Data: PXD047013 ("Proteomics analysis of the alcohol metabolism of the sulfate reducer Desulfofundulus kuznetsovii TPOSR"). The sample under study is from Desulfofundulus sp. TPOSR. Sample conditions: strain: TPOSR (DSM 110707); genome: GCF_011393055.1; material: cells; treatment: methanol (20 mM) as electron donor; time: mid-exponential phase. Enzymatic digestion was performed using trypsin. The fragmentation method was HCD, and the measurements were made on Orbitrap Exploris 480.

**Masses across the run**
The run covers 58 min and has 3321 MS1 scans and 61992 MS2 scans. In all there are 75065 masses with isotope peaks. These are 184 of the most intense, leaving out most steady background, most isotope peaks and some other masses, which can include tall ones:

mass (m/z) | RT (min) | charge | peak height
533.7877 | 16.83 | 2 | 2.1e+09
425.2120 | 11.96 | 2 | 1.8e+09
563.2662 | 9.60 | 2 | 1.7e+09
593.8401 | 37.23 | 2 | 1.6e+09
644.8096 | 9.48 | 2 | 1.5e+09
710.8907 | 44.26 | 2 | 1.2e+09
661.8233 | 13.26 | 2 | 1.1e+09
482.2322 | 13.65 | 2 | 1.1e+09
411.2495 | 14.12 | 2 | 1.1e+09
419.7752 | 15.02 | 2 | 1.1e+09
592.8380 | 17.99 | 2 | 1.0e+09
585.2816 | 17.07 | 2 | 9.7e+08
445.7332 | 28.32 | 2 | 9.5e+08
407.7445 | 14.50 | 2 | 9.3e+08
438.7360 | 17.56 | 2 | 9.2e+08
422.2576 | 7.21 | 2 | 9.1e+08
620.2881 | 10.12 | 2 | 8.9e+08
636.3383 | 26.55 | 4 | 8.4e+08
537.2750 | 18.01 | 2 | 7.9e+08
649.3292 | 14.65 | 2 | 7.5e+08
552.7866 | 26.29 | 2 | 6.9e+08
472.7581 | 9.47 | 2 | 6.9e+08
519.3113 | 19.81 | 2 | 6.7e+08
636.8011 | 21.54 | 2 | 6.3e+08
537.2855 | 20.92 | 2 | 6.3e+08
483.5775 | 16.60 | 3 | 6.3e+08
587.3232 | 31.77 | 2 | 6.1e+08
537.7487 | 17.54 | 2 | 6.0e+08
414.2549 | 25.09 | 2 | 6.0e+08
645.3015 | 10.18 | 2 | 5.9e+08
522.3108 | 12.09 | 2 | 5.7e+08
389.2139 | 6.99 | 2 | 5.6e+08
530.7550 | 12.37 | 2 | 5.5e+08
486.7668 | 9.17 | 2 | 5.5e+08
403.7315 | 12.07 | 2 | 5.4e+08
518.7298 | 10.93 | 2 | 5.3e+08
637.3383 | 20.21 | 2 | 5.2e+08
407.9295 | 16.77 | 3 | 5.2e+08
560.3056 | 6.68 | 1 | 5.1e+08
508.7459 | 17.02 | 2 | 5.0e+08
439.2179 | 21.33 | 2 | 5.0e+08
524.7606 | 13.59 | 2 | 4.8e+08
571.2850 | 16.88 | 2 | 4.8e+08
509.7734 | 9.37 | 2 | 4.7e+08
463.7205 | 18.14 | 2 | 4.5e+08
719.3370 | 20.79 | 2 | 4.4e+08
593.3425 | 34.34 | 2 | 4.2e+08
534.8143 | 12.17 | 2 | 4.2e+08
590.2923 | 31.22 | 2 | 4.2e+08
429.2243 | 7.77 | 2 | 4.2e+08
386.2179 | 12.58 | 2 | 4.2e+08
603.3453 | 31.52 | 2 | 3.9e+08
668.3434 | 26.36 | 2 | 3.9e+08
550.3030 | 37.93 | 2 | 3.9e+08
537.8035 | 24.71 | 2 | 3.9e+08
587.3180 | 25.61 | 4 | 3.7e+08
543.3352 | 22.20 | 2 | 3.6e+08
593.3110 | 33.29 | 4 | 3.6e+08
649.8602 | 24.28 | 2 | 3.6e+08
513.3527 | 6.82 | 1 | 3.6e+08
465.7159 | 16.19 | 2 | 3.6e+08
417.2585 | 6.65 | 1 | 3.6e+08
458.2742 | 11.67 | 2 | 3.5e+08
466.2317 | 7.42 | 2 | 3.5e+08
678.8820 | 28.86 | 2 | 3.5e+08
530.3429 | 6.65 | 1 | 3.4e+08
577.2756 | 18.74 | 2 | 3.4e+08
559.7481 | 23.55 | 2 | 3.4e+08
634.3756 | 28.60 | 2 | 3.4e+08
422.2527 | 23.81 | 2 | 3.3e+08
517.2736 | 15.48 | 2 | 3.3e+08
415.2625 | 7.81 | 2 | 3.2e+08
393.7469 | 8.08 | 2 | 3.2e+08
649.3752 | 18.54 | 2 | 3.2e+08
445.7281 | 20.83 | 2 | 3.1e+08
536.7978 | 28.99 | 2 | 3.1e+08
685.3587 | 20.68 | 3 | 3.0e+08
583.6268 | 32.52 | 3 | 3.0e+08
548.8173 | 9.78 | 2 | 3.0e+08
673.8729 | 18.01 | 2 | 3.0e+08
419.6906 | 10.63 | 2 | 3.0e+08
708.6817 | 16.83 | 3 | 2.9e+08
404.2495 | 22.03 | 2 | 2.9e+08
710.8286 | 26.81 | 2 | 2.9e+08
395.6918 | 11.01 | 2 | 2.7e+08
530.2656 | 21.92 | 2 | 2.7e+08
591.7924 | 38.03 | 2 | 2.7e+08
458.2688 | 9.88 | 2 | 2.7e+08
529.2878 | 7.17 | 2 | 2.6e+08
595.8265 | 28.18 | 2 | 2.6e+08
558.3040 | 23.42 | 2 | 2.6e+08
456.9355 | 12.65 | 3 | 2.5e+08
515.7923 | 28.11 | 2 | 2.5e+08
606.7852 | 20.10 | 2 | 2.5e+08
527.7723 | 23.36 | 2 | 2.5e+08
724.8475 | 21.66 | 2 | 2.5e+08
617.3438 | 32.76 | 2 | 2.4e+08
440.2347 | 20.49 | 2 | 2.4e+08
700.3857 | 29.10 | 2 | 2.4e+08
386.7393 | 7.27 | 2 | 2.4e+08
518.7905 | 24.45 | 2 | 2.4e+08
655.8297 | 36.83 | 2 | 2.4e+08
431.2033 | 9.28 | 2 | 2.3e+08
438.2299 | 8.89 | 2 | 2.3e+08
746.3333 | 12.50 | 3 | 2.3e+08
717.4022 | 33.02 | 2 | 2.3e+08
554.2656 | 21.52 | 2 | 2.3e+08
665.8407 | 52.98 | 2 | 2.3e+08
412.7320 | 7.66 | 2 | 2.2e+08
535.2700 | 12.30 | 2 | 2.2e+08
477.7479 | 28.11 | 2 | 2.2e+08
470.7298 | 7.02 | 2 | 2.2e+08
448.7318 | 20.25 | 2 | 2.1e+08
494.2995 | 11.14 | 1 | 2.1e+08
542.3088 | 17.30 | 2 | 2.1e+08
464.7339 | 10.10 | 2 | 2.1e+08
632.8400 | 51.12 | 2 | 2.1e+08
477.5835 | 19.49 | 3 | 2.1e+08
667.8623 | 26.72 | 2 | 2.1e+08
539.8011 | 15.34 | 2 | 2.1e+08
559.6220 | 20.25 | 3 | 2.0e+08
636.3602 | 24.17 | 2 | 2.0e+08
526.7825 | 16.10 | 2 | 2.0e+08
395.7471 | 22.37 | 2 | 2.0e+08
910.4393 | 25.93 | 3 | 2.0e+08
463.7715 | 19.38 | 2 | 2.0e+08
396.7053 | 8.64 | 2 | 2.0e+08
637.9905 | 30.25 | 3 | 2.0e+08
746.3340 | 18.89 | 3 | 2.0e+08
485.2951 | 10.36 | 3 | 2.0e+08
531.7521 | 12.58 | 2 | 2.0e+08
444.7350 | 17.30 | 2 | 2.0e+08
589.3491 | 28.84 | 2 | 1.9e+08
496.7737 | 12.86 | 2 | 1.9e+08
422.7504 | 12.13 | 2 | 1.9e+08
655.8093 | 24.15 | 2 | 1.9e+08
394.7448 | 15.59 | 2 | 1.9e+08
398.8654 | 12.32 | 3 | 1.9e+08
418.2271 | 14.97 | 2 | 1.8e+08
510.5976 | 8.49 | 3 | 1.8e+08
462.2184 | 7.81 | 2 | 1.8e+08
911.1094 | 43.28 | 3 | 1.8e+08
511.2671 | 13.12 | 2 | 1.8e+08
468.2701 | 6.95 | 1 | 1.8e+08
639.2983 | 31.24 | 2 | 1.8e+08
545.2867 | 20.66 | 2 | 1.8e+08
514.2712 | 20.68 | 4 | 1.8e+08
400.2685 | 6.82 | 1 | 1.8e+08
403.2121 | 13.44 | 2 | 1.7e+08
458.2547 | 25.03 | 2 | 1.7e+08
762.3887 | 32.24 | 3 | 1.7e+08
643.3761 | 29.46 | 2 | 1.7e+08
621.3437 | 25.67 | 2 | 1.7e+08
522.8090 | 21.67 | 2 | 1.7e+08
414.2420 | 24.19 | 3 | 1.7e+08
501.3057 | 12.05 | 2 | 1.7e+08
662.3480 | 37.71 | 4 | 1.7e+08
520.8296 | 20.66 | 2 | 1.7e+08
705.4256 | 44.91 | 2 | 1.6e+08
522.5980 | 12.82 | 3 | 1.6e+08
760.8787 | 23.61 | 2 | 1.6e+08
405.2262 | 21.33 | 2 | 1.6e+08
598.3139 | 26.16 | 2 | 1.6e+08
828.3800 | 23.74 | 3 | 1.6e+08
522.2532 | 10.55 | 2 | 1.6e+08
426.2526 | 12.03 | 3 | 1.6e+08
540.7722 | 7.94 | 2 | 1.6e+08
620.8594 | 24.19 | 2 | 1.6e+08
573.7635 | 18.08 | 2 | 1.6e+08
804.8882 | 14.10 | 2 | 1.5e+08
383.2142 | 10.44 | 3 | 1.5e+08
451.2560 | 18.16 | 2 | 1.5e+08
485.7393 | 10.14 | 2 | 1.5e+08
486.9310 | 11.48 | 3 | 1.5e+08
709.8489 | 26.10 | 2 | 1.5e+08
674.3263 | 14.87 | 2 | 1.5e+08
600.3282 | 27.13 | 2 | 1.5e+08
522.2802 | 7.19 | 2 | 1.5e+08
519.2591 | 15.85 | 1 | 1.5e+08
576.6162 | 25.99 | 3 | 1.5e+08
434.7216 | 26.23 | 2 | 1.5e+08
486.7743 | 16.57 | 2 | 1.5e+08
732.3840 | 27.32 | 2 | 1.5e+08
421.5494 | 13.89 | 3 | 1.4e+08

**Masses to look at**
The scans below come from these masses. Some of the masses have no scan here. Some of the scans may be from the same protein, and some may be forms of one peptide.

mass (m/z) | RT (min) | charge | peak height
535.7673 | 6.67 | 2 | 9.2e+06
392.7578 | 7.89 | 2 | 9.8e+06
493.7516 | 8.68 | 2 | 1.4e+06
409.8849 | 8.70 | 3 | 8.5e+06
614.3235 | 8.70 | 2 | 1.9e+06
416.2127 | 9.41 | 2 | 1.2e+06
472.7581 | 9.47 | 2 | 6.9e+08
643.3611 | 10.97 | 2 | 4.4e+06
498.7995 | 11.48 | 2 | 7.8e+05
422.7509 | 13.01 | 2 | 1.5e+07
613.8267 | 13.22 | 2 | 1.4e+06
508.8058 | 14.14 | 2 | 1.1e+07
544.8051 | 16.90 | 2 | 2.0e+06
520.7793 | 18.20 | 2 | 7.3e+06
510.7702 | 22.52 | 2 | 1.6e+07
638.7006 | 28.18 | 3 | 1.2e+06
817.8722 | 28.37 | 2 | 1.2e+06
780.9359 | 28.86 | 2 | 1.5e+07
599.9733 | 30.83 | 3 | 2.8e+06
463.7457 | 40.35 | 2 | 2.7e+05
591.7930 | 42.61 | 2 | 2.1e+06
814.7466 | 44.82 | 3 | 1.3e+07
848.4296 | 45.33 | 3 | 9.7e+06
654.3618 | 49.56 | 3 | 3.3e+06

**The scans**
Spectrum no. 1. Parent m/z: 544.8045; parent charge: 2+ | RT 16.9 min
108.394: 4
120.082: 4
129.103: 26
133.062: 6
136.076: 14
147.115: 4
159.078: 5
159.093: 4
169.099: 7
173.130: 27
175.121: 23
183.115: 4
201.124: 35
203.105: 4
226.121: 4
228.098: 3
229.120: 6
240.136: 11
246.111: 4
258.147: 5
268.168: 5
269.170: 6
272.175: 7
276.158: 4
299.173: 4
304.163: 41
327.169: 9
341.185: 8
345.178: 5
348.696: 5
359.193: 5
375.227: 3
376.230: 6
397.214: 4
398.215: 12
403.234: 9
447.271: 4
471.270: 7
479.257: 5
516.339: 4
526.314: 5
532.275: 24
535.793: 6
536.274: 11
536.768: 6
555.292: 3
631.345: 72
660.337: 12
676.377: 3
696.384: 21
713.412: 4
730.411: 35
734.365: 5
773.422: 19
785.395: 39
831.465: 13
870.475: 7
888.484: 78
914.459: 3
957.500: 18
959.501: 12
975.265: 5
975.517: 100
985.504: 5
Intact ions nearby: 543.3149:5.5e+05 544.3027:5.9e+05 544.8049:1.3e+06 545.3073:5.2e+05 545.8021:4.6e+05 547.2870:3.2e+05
Assigned peaks:
159.078 internal-GT
173.130 a2
175.121 y1
183.115 b2-18
201.124 b2
228.098 internal-SGT-18
229.120 internal-VE
240.136 b3-18
246.111 internal-SGT
258.147 b3
304.163 y2
341.185 b4-18
345.178 internal-SGTV
359.193 b4
403.234 y3
479.257 y9-18^2
532.275 y4
535.793 p-18^2
631.345 y5
730.411 y6
831.465 y7
870.475 y8-18
888.484 y8
957.500 y9-18
975.517 y9
Top hit: ISGTVVEVER (confidence 99%)

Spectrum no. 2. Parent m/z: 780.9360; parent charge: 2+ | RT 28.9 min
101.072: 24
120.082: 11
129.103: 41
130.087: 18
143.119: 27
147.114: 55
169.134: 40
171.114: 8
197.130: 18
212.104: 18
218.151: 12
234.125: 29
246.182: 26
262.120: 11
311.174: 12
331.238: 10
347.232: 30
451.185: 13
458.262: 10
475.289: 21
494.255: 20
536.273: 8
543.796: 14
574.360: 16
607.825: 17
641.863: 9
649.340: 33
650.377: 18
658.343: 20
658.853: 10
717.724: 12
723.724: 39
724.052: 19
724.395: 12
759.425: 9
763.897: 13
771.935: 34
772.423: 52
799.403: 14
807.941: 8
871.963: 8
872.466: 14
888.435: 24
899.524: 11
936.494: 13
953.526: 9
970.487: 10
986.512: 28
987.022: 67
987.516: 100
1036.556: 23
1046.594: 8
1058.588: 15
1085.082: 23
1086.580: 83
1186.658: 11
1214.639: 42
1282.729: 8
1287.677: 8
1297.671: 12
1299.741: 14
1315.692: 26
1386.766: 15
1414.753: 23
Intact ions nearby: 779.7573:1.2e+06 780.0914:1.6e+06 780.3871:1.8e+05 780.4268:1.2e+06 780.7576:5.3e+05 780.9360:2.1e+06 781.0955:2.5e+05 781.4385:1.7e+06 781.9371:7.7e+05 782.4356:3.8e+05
Assigned peaks:
101.072 Imm-Q
120.082 Imm-F
129.103 y1-18
130.087 y1-17
147.114 y1
234.125 a2
246.182 y2
262.120 b2
347.232 y3
458.262 y4-17
475.289 y4
494.255 b8^2
543.796 b9^2
574.360 y5
607.825 b10^2
641.863 y11-17^2
649.340 b11-18^2
650.377 y11^2
658.343 b11^2
771.935 p-18^2
772.423 p-17^2
888.435 b7
899.524 y8
970.487 b8-17
987.516 b8
1046.594 y9
1058.588 a9
1086.580 b9
1214.639 b10
1282.729 y11-17
1297.671 b11-18
1299.741 y11
1315.692 b11
1386.766 a12
1414.753 b12
Top hit: NFPRFPEVVQTVK (confidence 99%)

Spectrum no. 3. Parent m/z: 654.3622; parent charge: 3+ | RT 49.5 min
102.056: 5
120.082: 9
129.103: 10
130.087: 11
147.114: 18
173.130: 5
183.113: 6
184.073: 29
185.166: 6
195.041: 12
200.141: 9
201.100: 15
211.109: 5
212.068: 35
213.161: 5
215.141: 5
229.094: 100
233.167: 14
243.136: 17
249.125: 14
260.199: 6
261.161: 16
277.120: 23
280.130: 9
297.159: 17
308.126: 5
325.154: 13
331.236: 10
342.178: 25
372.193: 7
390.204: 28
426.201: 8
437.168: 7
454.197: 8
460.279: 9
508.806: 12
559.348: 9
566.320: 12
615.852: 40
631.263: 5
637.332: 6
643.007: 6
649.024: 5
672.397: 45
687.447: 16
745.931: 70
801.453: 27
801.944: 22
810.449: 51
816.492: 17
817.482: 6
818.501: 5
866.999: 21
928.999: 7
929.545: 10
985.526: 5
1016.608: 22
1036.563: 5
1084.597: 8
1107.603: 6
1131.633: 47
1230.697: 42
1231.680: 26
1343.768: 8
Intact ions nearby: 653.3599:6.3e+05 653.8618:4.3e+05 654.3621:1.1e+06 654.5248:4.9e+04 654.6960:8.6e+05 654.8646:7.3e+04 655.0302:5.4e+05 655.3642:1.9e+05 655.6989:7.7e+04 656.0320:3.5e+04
Assigned peaks:
102.056 Imm-E
120.082 Imm-F
129.103 y1-18
130.087 y1-17
147.114 y1
185.166 internal-IV-28
201.100 a2
212.068 b2-17
213.161 internal-IV
215.141 internal-IE-28
229.094 b2
233.167 internal-FI-28
243.136 internal-IE
249.125 internal-EF-28
260.199 y2
261.161 internal-FI
277.120 internal-EF
325.154 b3-17
331.236 y3
342.178 b3
372.193 internal-IEF-18
390.204 internal-IEF
454.197 b4-17
460.279 y4
508.806 y9^2
559.348 y5
566.320 y10^2
615.852 y11^2
672.397 y12^2
687.447 y6
745.931 y13^2
801.453 y14-18^2
801.944 y14-17^2
810.449 y14^2
816.492 y7
866.999 y15^2
1016.608 y9
1131.633 y10
1230.697 y11
1343.768 y12
Top hit: NNIEFIVDSLEKVEALK (confidence 99%)

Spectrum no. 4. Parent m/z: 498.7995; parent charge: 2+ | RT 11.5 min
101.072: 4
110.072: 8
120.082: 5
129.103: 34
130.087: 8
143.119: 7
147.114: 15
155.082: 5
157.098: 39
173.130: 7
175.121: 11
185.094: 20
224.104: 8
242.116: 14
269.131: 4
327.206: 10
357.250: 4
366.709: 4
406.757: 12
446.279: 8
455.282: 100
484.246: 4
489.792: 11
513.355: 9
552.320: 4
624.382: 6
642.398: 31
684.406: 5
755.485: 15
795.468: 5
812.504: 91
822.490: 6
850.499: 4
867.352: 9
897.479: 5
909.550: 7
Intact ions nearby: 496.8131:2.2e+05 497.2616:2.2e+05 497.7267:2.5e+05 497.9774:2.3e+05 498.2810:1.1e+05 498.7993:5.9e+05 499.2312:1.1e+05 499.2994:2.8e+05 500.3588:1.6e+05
Assigned peaks:
129.103 y1-18
130.087 y1-17
147.114 y1
155.082 internal-PG
157.098 a2
185.094 b2
224.104 b3-18
242.116 b3
357.250 y3
406.757 y7^2
446.279 y8-18^2
455.282 y8^2
484.246 b5
489.792 p-18^2
513.355 y4
624.382 y5-18
642.398 y5
755.485 y6
795.468 y7-17
812.504 y7
909.550 y8
Top hit: SPGIERPLK (confidence 99%)

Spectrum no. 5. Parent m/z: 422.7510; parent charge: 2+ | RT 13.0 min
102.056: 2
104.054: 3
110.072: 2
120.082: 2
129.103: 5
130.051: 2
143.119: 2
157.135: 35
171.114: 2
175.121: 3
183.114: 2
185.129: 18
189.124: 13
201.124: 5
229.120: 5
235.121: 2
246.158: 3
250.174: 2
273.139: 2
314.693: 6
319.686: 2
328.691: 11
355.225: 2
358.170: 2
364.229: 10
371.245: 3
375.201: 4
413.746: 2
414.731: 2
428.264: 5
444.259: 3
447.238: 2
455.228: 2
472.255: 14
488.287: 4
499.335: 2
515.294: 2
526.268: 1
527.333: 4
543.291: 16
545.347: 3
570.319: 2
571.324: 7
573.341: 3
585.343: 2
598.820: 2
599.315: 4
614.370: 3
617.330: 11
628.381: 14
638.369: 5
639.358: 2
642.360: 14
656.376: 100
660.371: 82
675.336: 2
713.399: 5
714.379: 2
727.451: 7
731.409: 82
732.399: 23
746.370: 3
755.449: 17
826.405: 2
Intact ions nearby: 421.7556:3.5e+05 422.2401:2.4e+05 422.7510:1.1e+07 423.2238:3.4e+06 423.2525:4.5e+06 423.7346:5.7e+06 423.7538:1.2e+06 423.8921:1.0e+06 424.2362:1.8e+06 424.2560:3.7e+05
Assigned peaks:
102.056 Imm-E
157.135 a2
171.114 y2-18
185.129 b2
189.124 y2
201.124 internal-VE-28
229.120 internal-VE
319.686 b6-18^2
328.691 b6^2
413.746 p-18^2
428.264 b4
472.255 internal-SRVE
499.335 a5
527.333 b5
573.341 y5
628.381 a6
638.369 b6-18
642.360 y6-18
656.376 b6
660.371 y6
713.399 y7-18
714.379 y7-17
727.451 a7
731.409 y7
755.449 b7
Top hit: LASRVEVA (confidence 99%)

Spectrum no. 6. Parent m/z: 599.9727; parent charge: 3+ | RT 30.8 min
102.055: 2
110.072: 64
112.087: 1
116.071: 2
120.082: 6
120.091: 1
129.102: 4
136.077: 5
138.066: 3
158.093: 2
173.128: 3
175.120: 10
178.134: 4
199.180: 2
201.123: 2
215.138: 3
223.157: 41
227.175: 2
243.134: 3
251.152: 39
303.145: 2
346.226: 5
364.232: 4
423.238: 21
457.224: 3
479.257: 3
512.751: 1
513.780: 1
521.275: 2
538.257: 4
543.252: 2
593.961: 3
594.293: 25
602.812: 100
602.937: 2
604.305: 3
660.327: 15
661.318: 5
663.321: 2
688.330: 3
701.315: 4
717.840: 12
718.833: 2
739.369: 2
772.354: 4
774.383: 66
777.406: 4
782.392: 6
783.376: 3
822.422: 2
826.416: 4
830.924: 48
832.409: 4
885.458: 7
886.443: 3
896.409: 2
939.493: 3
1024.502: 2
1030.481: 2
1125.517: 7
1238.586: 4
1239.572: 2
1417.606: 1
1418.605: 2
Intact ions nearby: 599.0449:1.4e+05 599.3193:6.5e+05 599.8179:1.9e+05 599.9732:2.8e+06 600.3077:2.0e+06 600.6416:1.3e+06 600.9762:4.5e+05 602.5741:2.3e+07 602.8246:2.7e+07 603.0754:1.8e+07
Assigned peaks:
110.072 Imm-H
112.087 Imm-R-17
120.082 Imm-F
136.077 Imm-Y
158.093 y1-17
175.120 y1
199.180 internal-LI-28
223.157 a2
227.175 internal-LI
251.152 b2
346.226 b3-18
364.232 b3
423.238 y3
457.224 b7^2
479.257 b4
513.780 b8^2
521.275 y8^2
538.257 y4
593.961 p-18^3
594.293 b5
602.812 y9^2
660.327 y10^2
688.330 b11^2
701.315 y5
717.840 y11^2
772.354 y6
774.383 y12^2
822.422 y13-17^2
830.924 y13^2
885.458 y7
896.409 b7-17
1024.502 y8-17
Top hit: HLIDDYRLAYDTFR (confidence 99%)

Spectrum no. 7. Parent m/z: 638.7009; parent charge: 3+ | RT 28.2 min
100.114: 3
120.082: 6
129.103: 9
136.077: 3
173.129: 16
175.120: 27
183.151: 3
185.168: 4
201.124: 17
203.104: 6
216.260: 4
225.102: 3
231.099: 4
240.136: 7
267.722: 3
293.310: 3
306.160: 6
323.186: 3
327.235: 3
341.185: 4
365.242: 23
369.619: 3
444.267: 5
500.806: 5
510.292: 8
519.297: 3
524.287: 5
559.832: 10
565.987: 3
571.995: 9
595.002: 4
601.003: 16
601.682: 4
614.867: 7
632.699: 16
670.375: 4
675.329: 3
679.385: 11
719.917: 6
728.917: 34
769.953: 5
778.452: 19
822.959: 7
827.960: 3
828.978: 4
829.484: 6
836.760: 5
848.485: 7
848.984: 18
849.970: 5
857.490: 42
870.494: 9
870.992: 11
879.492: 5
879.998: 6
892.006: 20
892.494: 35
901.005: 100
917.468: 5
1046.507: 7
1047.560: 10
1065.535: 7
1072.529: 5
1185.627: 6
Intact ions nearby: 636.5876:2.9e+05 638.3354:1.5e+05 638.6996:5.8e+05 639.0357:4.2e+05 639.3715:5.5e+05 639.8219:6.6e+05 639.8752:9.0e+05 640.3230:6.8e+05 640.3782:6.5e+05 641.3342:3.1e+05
Assigned peaks:
173.129 a2
175.120 y1
201.124 b2
240.136 b3-18
341.185 b4-18
365.242 y6^2
500.806 y8^2
571.995 y15^3
601.003 y16^3
614.867 y10^2
632.699 p-18^3
670.375 y11-18^2
679.385 y11^2
719.917 y12-18^2
728.917 y12^2
778.452 y13^2
828.978 y14^2
829.484 y14^2 M+1
848.485 y15-18^2
848.984 y15-17^2
857.490 y15^2
870.494 b16^2
870.992 b16^2 M+1
892.006 y16-18^2
892.494 y16-17^2
901.005 y16^2
1185.627 b11
Top hit: ISGTVVEVERDALTLRR (confidence 99%)

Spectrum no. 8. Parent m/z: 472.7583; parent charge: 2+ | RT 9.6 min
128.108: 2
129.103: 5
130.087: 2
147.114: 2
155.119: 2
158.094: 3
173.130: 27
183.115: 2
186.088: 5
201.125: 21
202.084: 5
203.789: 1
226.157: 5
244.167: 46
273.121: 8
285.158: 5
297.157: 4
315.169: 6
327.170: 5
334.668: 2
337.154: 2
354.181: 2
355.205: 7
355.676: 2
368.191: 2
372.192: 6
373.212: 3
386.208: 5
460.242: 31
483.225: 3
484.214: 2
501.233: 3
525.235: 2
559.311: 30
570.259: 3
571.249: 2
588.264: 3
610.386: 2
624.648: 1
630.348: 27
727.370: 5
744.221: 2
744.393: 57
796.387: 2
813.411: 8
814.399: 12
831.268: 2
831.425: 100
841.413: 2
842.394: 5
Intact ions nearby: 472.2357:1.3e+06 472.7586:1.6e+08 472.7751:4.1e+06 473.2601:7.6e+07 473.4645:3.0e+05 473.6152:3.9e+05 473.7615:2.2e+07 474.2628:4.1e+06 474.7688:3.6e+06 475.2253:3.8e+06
Assigned peaks:
129.103 y1-18
130.087 y1-17
147.114 y1
158.094 internal-NA-28
173.130 a2
183.115 b2-18
186.088 internal-NA
201.125 b2
202.084 internal-SN
226.157 y2-18
244.167 y2
273.121 internal-SNA
285.158 internal-NAV
297.157 b3-18
315.169 b3
368.191 b4-18
372.192 internal-SNAV
373.212 y3
386.208 b4
460.242 y4
559.311 y5
630.348 y6
727.370 y7-17
744.393 y7
813.411 y8-18
814.399 y8-17
831.425 y8
Top hit: ISNAVSEPK (confidence 99%)

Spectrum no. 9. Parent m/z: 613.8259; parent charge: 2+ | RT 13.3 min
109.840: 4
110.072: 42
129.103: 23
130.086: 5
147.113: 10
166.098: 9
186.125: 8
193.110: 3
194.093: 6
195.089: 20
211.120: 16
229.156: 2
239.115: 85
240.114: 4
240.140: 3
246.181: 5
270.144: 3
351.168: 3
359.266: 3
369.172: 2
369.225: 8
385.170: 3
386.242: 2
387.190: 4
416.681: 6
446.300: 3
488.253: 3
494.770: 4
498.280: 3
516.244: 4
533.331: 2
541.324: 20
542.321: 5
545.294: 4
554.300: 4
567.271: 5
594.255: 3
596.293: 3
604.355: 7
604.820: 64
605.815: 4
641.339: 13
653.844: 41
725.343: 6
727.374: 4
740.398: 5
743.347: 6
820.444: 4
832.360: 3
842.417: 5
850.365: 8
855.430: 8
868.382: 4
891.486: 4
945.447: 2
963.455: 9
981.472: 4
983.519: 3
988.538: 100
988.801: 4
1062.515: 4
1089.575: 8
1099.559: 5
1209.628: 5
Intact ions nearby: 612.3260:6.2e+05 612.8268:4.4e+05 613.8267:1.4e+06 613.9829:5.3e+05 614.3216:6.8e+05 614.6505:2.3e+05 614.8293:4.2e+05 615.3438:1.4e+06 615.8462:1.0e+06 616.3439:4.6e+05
Assigned peaks:
110.072 Imm-H
129.103 y1-18
130.086 y1-17
147.113 y1
211.120 a2
229.156 y2-17
239.115 b2
246.181 y2
270.144 internal-TPA
359.266 y3
385.170 internal-PATD
446.300 y4
494.770 y10^2
533.331 y5
545.294 y11^2
604.820 p-18^2
820.444 y8
850.365 b9-18
868.382 b9
891.486 y9
963.455 b10-18
981.472 b10
988.538 y10
1062.515 b11-18
1089.575 y11
Top hit: HTPATDASSLVK (confidence 99%)

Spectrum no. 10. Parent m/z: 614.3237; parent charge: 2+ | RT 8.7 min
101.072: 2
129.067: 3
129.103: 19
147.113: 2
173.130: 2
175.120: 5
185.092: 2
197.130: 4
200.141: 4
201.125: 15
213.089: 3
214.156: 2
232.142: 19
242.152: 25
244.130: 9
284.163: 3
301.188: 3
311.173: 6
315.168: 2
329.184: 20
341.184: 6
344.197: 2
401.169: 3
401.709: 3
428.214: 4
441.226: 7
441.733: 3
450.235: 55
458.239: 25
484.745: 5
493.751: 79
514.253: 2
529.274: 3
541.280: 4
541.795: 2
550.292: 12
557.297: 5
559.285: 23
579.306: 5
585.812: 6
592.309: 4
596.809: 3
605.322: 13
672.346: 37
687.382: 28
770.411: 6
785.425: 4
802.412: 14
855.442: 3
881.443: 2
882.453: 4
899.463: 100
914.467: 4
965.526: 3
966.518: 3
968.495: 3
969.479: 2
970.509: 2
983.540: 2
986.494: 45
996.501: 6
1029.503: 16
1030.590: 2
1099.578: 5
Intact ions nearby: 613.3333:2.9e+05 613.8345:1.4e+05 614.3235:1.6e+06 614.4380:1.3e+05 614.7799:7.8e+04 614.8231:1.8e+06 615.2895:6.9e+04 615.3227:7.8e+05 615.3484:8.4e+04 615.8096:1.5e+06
Assigned peaks:
101.072 a2
129.067 b2
173.130 internal-IS-28
175.120 y1
185.092 internal-SP
201.125 internal-IS
213.089 internal-PD
214.156 a3
232.142 y2
242.152 b3
244.130 internal-DK
301.188 a4
311.173 b4-18
329.184 b4
341.184 internal-PDK
344.197 y6^2
401.709 y7^2
428.214 internal-SPDK
441.226 y8-18^2
450.235 y8^2
458.239 y4
484.745 y9-18^2
493.751 y9^2
541.280 y5-18
550.292 y10^2
559.285 y5
585.812 y11^2
605.322 p-18^2
687.382 y6
770.411 b8
802.412 y7
899.463 y8
986.494 y9
996.501 b10
1099.578 y10
Top hit: GAISPDKTPEGR (confidence 99%)

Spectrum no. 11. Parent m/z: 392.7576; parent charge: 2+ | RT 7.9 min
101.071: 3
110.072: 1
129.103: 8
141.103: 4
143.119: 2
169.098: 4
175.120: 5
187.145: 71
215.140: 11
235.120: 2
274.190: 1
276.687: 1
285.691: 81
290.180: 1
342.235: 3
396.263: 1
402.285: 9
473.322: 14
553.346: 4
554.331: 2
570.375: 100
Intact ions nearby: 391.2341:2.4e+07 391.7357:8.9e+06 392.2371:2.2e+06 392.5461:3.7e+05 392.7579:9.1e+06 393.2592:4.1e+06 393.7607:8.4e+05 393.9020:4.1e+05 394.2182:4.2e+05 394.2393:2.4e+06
Assigned peaks:
141.103 internal-PA-28
169.098 internal-PA
175.120 y1
187.145 a2
215.140 b2
274.190 y2
285.691 y5^2
342.235 y6^2
396.263 internal-PAKV
402.285 y3
473.322 y4
553.346 y5-17
570.375 y5
Top hit: TLPAKVR (confidence 99%)

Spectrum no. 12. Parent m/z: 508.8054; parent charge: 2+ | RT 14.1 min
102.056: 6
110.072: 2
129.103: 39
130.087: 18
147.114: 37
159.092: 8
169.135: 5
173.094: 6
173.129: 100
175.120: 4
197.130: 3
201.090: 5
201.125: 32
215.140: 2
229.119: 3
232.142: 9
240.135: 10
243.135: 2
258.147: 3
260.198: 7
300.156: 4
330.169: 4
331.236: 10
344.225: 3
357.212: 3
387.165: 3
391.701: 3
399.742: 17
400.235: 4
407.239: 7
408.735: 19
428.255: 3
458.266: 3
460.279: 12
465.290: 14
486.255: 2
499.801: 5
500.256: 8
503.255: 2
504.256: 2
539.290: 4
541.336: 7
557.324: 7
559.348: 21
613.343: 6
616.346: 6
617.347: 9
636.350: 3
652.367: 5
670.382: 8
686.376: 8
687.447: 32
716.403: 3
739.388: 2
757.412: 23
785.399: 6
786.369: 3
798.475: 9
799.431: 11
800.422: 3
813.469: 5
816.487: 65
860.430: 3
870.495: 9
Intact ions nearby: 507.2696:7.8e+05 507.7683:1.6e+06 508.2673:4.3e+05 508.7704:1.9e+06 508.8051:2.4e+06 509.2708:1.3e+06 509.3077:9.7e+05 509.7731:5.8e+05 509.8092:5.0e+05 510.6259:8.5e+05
Compared with scan 3, this peptide measures about 944.47 Da lighter. The peaks in common include scan 3's y1, y2, y3, y4, y5, y6 and y7.
Assigned peaks:
102.056 Imm-E
129.103 y1-18
130.087 y1-17
147.114 y1
173.094 internal-EA-28
173.129 a2
201.090 internal-EA
201.125 b2
215.140 internal-LE-28
229.119 internal-VE
240.135 internal-EK-18
243.135 internal-LE
258.147 internal-EK
260.198 y2
300.156 internal-VEA
330.169 b3
331.236 y3
344.225 y6^2
357.212 internal-EKV
399.742 y7-18^2
400.235 y7-17^2
428.255 internal-KVEA
458.266 b4
460.279 y4
465.290 y8^2
486.255 internal-EKVE
499.801 p-18^2
541.336 y5-18
559.348 y5
686.376 b6
687.447 y6
757.412 b7
798.475 y7-18
816.487 y7
870.495 b8
Top hit: SLEKVEALK (confidence 99%)

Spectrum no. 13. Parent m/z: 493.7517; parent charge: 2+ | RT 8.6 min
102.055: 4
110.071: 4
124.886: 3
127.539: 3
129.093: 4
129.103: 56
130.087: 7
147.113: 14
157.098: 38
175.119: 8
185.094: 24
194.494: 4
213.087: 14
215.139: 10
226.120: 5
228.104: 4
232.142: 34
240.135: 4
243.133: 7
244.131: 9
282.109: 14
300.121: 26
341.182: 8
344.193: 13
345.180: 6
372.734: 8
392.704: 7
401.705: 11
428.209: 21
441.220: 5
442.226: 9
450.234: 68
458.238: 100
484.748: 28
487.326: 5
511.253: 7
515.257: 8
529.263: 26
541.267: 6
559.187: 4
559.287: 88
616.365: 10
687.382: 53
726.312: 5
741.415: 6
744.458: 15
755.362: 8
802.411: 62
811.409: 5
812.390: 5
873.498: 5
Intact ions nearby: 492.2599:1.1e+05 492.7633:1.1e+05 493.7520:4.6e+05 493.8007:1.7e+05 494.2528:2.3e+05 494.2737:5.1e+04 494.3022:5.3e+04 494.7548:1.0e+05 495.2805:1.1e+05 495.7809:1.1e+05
Compared with scan 10, this peptide measures about 241.14 Da lighter. The two peak together, so the shorter may have broken off the longer in the ion source. Recurring here: scan 10's y2, y4, y5, y6, y6^2, y7, y7^2 and y8^2. Shifted by that mass: that scan's b8 to 529.263 (b5 here), b10 to 755.362 (b7 here).
Assigned peaks:
102.055 Imm-E
157.098 a2
175.119 y1
185.094 b2
213.087 internal-PD
232.142 y2
244.131 internal-DK
282.109 b3-18
300.121 b3
341.182 internal-PDK
344.193 y6^2
345.180 internal-DKT
392.704 y7-18^2
401.705 y7^2
450.234 y8^2
458.238 y4
484.748 p-18^2
511.253 b5-18
529.263 b5
559.287 y5
687.382 y6
755.362 b7
802.411 y7
812.390 b8
Top hit: SPDKTPEGR (confidence 99%)

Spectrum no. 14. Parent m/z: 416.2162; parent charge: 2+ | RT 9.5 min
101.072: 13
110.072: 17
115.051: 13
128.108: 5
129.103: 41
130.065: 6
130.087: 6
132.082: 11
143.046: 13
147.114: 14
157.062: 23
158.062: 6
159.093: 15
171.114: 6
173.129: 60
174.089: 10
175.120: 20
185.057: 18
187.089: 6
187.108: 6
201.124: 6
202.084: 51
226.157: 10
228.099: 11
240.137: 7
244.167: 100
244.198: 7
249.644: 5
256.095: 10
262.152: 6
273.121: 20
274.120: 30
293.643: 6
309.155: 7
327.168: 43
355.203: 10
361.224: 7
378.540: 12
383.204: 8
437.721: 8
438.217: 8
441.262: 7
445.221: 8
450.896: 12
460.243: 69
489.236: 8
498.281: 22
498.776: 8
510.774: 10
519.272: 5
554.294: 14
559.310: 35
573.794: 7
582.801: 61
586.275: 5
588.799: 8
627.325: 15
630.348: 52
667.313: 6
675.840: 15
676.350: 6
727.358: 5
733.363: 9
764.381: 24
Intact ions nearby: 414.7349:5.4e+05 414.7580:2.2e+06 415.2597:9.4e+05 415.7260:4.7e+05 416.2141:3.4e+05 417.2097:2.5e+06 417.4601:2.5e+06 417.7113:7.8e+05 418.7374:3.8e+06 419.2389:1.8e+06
Compared with scan 8, this peptide measures about 113.08 Da lighter. The peaks in common include that scan's y1, y2, y4, y5 and y6. Shifted by that mass: scan 8's b3 to 202.084 (b2 here), b4 to 273.121 (b3 here).
Assigned peaks:
129.103 y1-18
130.087 y1-17
147.114 y1
174.089 a2
185.057 b2-17
202.084 b2
226.157 y2-18
244.167 y2
256.095 b3-17
273.121 b3
355.203 y3-18
460.243 y4
559.310 y5
630.348 y6
667.313 b7-18
Top hit: SNAVSEPK (confidence 99%)

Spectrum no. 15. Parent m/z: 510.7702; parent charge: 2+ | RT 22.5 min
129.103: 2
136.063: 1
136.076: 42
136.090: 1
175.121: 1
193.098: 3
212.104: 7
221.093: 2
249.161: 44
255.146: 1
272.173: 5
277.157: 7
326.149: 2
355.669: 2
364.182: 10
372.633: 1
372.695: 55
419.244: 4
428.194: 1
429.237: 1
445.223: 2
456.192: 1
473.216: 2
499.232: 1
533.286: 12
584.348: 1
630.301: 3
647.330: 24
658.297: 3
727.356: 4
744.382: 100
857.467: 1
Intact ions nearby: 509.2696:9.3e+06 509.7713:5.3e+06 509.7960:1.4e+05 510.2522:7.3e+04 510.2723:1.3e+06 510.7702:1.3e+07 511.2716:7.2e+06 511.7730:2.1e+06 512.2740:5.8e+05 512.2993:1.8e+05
Assigned peaks:
136.076 Imm-Y
175.121 y1
212.104 internal-PN
249.161 a2
255.146 y2-17
272.173 y2
277.157 b2
326.149 internal-PNN
364.182 y6-17^2
372.695 y6^2
419.244 y3
429.237 y7^2
473.216 internal-PNNF
533.286 y4
630.301 y5-17
647.330 y5
727.356 y6-17
744.382 y6
857.467 y7
Top hit: YLPNNFPR (confidence 99%)

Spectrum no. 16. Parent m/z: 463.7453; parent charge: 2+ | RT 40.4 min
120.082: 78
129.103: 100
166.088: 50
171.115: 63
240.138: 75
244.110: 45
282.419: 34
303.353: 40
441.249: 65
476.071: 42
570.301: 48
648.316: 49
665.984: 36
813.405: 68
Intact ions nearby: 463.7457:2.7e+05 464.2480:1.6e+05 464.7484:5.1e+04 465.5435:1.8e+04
Assigned peaks:
120.082 Imm-F
166.088 y1
171.115 b2
244.110 internal-GW
441.249 y3
570.301 y4
813.405 y6
Top hit: IGWEKFF (confidence 99%)

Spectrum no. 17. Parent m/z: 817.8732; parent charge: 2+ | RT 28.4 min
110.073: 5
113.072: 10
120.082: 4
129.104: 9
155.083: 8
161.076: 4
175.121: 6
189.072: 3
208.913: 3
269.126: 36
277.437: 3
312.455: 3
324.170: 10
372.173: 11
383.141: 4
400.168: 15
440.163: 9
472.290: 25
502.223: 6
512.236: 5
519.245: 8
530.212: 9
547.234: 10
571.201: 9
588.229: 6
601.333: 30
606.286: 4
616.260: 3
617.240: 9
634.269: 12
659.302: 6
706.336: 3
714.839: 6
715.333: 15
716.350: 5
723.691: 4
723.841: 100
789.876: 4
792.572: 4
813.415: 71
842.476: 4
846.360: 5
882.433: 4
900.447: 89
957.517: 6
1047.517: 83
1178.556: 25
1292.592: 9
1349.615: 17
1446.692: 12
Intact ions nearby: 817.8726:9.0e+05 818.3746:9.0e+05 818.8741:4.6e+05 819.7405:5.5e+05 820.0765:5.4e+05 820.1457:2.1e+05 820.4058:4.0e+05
Assigned peaks:
120.082 Imm-F
155.083 internal-PG
161.076 a2
175.121 y1
189.072 b2
269.126 internal-PGN
400.168 internal-MPGN
440.163 b5-17
472.290 y4
547.234 internal-PGNMF
571.201 b6-17
588.229 b6
601.333 y5
634.269 internal-PGNMFS
714.839 y13-18^2
715.333 y13-17^2
723.841 y13^2
813.415 y7
882.433 y8-18
900.447 y8
1047.517 y9
1178.556 y10
1292.592 y11
1349.615 y12
Top hit: GMPGNMFSPN(deam)EPVTR (confidence 99%)

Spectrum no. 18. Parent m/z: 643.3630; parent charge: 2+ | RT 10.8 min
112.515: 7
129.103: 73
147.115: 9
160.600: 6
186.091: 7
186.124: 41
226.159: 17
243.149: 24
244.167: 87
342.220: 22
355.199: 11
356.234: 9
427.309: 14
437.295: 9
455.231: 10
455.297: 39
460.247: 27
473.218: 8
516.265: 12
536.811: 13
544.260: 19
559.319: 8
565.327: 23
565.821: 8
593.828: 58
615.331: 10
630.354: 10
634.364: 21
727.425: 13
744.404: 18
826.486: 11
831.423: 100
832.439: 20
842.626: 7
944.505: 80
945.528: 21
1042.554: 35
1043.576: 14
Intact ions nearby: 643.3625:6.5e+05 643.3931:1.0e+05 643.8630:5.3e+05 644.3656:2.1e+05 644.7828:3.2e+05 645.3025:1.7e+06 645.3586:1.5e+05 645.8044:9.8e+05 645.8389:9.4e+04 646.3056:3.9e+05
Compared with scan 8, the neutral mass is about 341.21 Da heavier. The peaks in common include scan 8's y1, y2, y4, y5, y6, y7 and y8. Shifted by that mass: scan 8's b4 to 727.425 (b8 here).
Assigned peaks:
129.103 a2
147.115 y1
186.124 a3
226.159 y2-18
243.149 internal-GGK
244.167 y2
342.220 b4
355.199 y3-18
356.234 internal-GGKI
427.309 a5
437.295 b5-18
455.297 b5
460.247 y4
536.811 y10^2
559.319 y5
565.327 y11^2
593.828 y12^2
630.354 y6
634.364 p-18^2
727.425 b8
744.404 y7
826.486 b9
831.423 y8
944.505 y9
1042.554 b11
Top hit: VGGKISNAVSEPK (confidence 99%)

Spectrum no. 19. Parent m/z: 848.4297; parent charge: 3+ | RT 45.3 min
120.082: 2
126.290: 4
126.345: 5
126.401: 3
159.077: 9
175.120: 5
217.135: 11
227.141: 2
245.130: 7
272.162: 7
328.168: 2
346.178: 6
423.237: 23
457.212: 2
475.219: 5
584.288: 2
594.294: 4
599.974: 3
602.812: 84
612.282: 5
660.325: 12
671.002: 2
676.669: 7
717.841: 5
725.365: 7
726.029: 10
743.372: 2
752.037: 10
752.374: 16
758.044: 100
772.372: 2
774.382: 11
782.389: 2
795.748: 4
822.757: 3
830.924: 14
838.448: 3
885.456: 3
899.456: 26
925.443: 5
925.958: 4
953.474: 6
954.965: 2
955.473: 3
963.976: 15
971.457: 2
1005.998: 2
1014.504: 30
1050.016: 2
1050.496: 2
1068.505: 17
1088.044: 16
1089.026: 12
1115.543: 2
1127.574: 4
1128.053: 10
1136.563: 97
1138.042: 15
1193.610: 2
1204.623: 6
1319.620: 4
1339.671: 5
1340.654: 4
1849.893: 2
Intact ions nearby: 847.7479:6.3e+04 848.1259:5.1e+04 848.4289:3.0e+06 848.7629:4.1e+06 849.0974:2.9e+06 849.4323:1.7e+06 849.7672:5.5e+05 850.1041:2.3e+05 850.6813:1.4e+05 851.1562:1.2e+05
Against scan 6, this peptide measures about 745.37 Da heavier. The peaks in common include scan 6's y1, y3, y7, y9^2, y10^2, y11^2, y12^2 and y13^2. Moved by the same mass: scan 6's b5 to 1339.671 (b12 here).
Assigned peaks:
120.082 Imm-F
159.077 b2
175.120 y1
217.135 internal-PF-28
245.130 internal-PF
272.162 b3
328.168 internal-PFT-18
346.178 internal-PFT
423.237 y3
475.219 internal-PFTE
594.294 y9-17^2
602.812 y9^2
612.282 internal-PFTEH
660.325 y10^2
717.841 y11^2
725.365 internal-PFTEHL
758.044 y18^3
772.372 y6
774.382 y12^2
830.924 y13^2
885.456 y7
899.456 y14^2
954.965 y15-18^2
955.473 y15-17^2
963.976 y15^2
1005.998 y16-17^2
1014.504 y16^2
1088.044 y17^2
1128.053 y18-17^2
1136.563 y18^2
1204.623 y9
1339.671 b12
Top hit: TGIPFTEHLIDDYRLAYDTFR (confidence 99%)

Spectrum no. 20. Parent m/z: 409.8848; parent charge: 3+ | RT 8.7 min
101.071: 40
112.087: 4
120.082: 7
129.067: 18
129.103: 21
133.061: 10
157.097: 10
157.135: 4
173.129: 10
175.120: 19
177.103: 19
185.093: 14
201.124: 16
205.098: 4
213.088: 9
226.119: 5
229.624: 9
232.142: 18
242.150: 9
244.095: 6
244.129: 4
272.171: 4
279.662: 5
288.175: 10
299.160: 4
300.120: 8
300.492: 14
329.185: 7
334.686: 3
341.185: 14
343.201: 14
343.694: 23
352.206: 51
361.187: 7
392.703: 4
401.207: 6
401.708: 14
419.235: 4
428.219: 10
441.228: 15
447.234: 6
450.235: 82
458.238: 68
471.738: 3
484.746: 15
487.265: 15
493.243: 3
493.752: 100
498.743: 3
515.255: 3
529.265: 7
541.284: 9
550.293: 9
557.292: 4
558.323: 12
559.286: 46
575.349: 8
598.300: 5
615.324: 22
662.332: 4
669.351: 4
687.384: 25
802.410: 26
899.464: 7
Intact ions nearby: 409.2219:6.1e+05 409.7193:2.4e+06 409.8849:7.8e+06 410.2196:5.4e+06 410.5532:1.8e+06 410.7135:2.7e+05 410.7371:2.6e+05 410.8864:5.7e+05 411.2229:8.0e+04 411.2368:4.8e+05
The same neutral mass as scan 10, in a different charge state and at about the same time. Shared peaks include that scan's y5, y6, y7, y7^2, y8, y8^2, y9^2 and y10^2.
Assigned peaks:
101.071 a2
112.087 Imm-R-17
129.067 b2
157.097 internal-SP-28
173.129 internal-IS-28
175.120 y1
185.093 internal-SP
201.124 internal-IS
213.088 internal-PD
229.624 y4^2
232.142 y2
242.150 b3
244.129 internal-DK
300.120 internal-SPD
329.185 b4
341.185 internal-PDK
361.187 y3
392.703 y7-18^2
401.708 y7^2
428.219 internal-SPDK
441.228 y8-18^2
450.235 y8^2
458.238 y4
484.746 y9-18^2
493.752 y9^2
550.293 y10^2
559.286 y5
687.384 y6
802.410 y7
899.464 y8
Top hit: GAISPDKTPEGR (confidence 99%)

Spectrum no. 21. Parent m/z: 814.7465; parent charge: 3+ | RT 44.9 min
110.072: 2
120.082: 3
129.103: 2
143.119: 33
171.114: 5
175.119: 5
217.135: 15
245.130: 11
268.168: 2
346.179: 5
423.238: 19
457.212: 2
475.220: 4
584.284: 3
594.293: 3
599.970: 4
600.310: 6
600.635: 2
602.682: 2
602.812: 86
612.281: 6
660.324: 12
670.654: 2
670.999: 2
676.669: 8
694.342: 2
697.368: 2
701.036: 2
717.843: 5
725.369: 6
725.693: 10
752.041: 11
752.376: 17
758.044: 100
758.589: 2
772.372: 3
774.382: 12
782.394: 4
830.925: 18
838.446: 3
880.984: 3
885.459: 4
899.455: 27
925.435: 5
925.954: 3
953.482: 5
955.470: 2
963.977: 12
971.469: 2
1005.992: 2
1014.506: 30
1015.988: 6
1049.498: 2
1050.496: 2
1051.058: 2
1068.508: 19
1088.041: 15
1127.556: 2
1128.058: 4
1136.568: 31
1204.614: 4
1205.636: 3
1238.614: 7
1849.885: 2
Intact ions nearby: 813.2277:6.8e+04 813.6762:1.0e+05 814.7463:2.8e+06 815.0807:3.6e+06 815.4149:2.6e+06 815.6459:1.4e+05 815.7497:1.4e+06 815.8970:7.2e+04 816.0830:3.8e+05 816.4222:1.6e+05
Relative to scan 19, this peptide measures about 101.05 Da lighter. Recurring here: scan 19's y12^2, y13^2, y14^2, y15^2, y16^2, y17^2, y18^2 and y18^3. Moved by the same mass: that scan's b3 to 171.114 (b2 here), b12 to 1238.614 (b11 here).
Assigned peaks:
110.072 Imm-H
120.082 Imm-F
143.119 a2
171.114 b2
175.119 y1
217.135 internal-PF-28
245.130 internal-PF
268.168 b3
346.179 internal-PFT
423.238 y3
475.220 internal-PFTE
594.293 y9-17^2
602.812 y9^2
612.281 internal-PFTEH
660.324 y10^2
717.843 y11^2
725.369 internal-PFTEHL
725.693 y17^3
758.044 y18^3
772.372 y6
774.382 y12^2
782.394 b7
830.925 y13^2
885.459 y7
899.455 y14^2
955.470 y15-17^2
963.977 y15^2
1005.992 y16-17^2
1014.506 y16^2
1088.041 y17^2
1127.556 y18-18^2
1128.058 y18-17^2
1136.568 y18^2
1204.614 y9
1238.614 b11
Top hit: GIPFTEHLIDDYRLAYDTFR (confidence 99%)

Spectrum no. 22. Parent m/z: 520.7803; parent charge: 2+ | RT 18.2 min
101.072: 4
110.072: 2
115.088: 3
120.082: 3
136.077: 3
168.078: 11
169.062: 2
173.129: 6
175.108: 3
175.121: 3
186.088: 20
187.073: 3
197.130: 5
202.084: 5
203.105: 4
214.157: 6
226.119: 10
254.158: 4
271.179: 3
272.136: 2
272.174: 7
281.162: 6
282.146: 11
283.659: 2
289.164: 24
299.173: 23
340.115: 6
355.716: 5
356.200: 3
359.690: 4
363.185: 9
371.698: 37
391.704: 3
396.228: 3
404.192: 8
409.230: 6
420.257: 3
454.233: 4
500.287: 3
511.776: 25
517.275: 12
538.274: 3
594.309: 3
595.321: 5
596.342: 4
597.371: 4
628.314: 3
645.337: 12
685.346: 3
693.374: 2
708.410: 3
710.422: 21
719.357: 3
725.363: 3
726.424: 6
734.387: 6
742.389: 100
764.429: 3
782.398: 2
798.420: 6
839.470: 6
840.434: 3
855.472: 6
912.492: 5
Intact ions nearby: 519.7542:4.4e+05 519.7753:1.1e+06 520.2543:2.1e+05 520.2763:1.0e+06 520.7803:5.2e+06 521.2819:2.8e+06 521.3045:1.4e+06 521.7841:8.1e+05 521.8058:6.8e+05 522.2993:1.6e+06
Assigned peaks:
101.072 a1
168.078 b2-18
169.062 b2-17
175.121 y1
186.088 b2
226.119 internal-PQ
271.179 a3
272.136 y2-17
281.162 b3-18
282.146 b3-17
289.164 y2
299.173 b3
363.185 y6-17^2
371.698 y6^2
396.228 b4
404.192 y3
454.233 internal-PQIN(deam)
511.776 p-18^2
517.275 y4
628.314 y5-17
645.337 y5
725.363 y6-17
734.387 b7-18
742.389 y6
855.472 y7
912.492 y8
Top hit: QGLPQIN(deam)NR (confidence 99%)

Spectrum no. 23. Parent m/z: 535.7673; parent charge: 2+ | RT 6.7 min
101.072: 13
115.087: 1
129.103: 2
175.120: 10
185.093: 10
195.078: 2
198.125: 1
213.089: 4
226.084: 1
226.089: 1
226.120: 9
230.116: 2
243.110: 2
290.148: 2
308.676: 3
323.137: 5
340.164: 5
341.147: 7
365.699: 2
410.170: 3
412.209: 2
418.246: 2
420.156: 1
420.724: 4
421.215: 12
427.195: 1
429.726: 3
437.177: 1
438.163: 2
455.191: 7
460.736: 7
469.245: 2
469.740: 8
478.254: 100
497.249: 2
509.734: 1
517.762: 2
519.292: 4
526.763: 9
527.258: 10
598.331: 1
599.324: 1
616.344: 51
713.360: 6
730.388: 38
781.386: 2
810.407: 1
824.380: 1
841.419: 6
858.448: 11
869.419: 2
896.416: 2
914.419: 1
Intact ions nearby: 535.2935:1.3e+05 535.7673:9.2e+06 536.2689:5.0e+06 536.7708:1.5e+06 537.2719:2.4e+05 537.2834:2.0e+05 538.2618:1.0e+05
Assigned peaks:
101.072 Imm-Q
175.120 y1
185.093 a2
195.078 b2-18
198.125 internal-PQ-28
213.089 b2
226.120 internal-PQ
243.110 internal-QN
290.148 y2
308.676 y5^2
323.137 b3-18
340.164 internal-PQN
341.147 b3
365.699 y6^2
418.246 y3
420.724 y7-18^2
421.215 y7-17^2
427.195 a4
429.726 y7^2
437.177 b4-18
438.163 b4-17
455.191 b4
469.245 y8-18^2
469.740 y8-17^2
478.254 y8^2
519.292 y4
526.763 p-18^2
527.258 p-17^2
598.331 y5-18
599.324 y5-17
616.344 y5
713.360 y6-17
730.388 y6
781.386 b7
841.419 y7-17
858.448 y7
896.416 b8
Top hit: DPQNPTKDR (confidence 99%)

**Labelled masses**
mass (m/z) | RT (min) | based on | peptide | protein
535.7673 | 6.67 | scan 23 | DPQNPTKDR | Dissimilatory sulfite reductase beta subunit (A0A1M6DA33)
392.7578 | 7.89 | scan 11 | TLPAKVR | Dissimilatory sulfite reductase beta subunit (A0A1M6DA33)
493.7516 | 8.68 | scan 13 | SPDKTPEGR | Dissimilatory sulfite reductase beta subunit (A0A1M6DA33)
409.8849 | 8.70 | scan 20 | GAISPDKTPEGR | Dissimilatory sulfite reductase beta subunit (A0A1M6DA33)
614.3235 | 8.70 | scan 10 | GAISPDKTPEGR | Dissimilatory sulfite reductase beta subunit (A0A1M6DA33)
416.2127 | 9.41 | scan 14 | SNAVSEPK | Dissimilatory sulfite reductase beta subunit (A0A1M6DA33)
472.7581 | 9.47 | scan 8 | ISNAVSEPK | Dissimilatory sulfite reductase beta subunit (A0A1M6DA33)
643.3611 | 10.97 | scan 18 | VGGKISNAVSEPK | Dissimilatory sulfite reductase beta subunit (A0A1M6DA33)
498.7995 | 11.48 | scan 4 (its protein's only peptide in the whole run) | SPGIERPLK | rimP (rests on one peptide)
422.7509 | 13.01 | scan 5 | LASRVEVA | S-layer homology domain-containing protein (A0A1M6KQ64)
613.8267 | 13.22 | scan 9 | HTPATDASSLVK | Dissimilatory sulfite reductase beta subunit (A0A1M6DA33)
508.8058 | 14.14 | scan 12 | SLEKVEALK | Dissimilatory sulfite reductase beta subunit (A0A1M6DA33)
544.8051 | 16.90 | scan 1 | ISGTVVEVER | S-layer homology domain-containing protein (A0A1M6KQ64)
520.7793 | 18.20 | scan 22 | QGLPQIN(deam)NR | S-layer homology domain-containing protein (A0A1M6KQ64)
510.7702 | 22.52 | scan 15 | YLPNNFPR | Dissimilatory sulfite reductase beta subunit (A0A1M6DA33)
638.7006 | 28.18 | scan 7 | ISGTVVEVERDALTLRR | S-layer homology domain-containing protein (A0A1M6KQ64)
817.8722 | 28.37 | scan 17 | GMPGNMFSPN(deam)EPVTR | S-layer homology domain-containing protein (A0A1M6KQ64)
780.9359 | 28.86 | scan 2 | NFPRFPEVVQTVK | Dissimilatory sulfite reductase beta subunit (A0A1M6DA33)
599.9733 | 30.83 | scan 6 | HLIDDYRLAYDTFR | Dissimilatory sulfite reductase beta subunit (A0A1M6DA33)
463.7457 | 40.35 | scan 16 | IGWEKFF | Dissimilatory sulfite reductase beta subunit (A0A1M6DA33)
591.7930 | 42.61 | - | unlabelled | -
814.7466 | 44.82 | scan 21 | GIPFTEHLIDDYRLAYDTFR | Dissimilatory sulfite reductase beta subunit (A0A1M6DA33)
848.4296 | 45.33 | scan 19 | TGIPFTEHLIDDYRLAYDTFR | Dissimilatory sulfite reductase beta subunit (A0A1M6DA33)
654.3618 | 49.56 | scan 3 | NNIEFIVDSLEKVEALK | Dissimilatory sulfite reductase beta subunit (A0A1M6DA33)

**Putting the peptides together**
- Scans 1, 5, 7, 17 and 22: 5 peptides of S-layer homology domain-containing protein (SAMN02745219_02941, A0A1M6KQ64, Desulfofundulus thermosubterraneus). These scans cover residues 121-129, 131-138, 181-195 and 372-388 of its 657 residues.
- Scans 2, 3, 6, 8, 9, 10, 11, 12, 13, 14, 15, 16, 18, 19, 20, 21 and 23: 16 peptides of Dissimilatory sulfite reductase beta subunit (SAMN02745219_00873, A0A1M6DA33, Desulfofundulus thermosubterraneus). These scans cover residues 12-20, 102-118, 155-166, 180-186, 237-248, 285-297, 305-321, 344-350 and 353-373 of its 395 residues.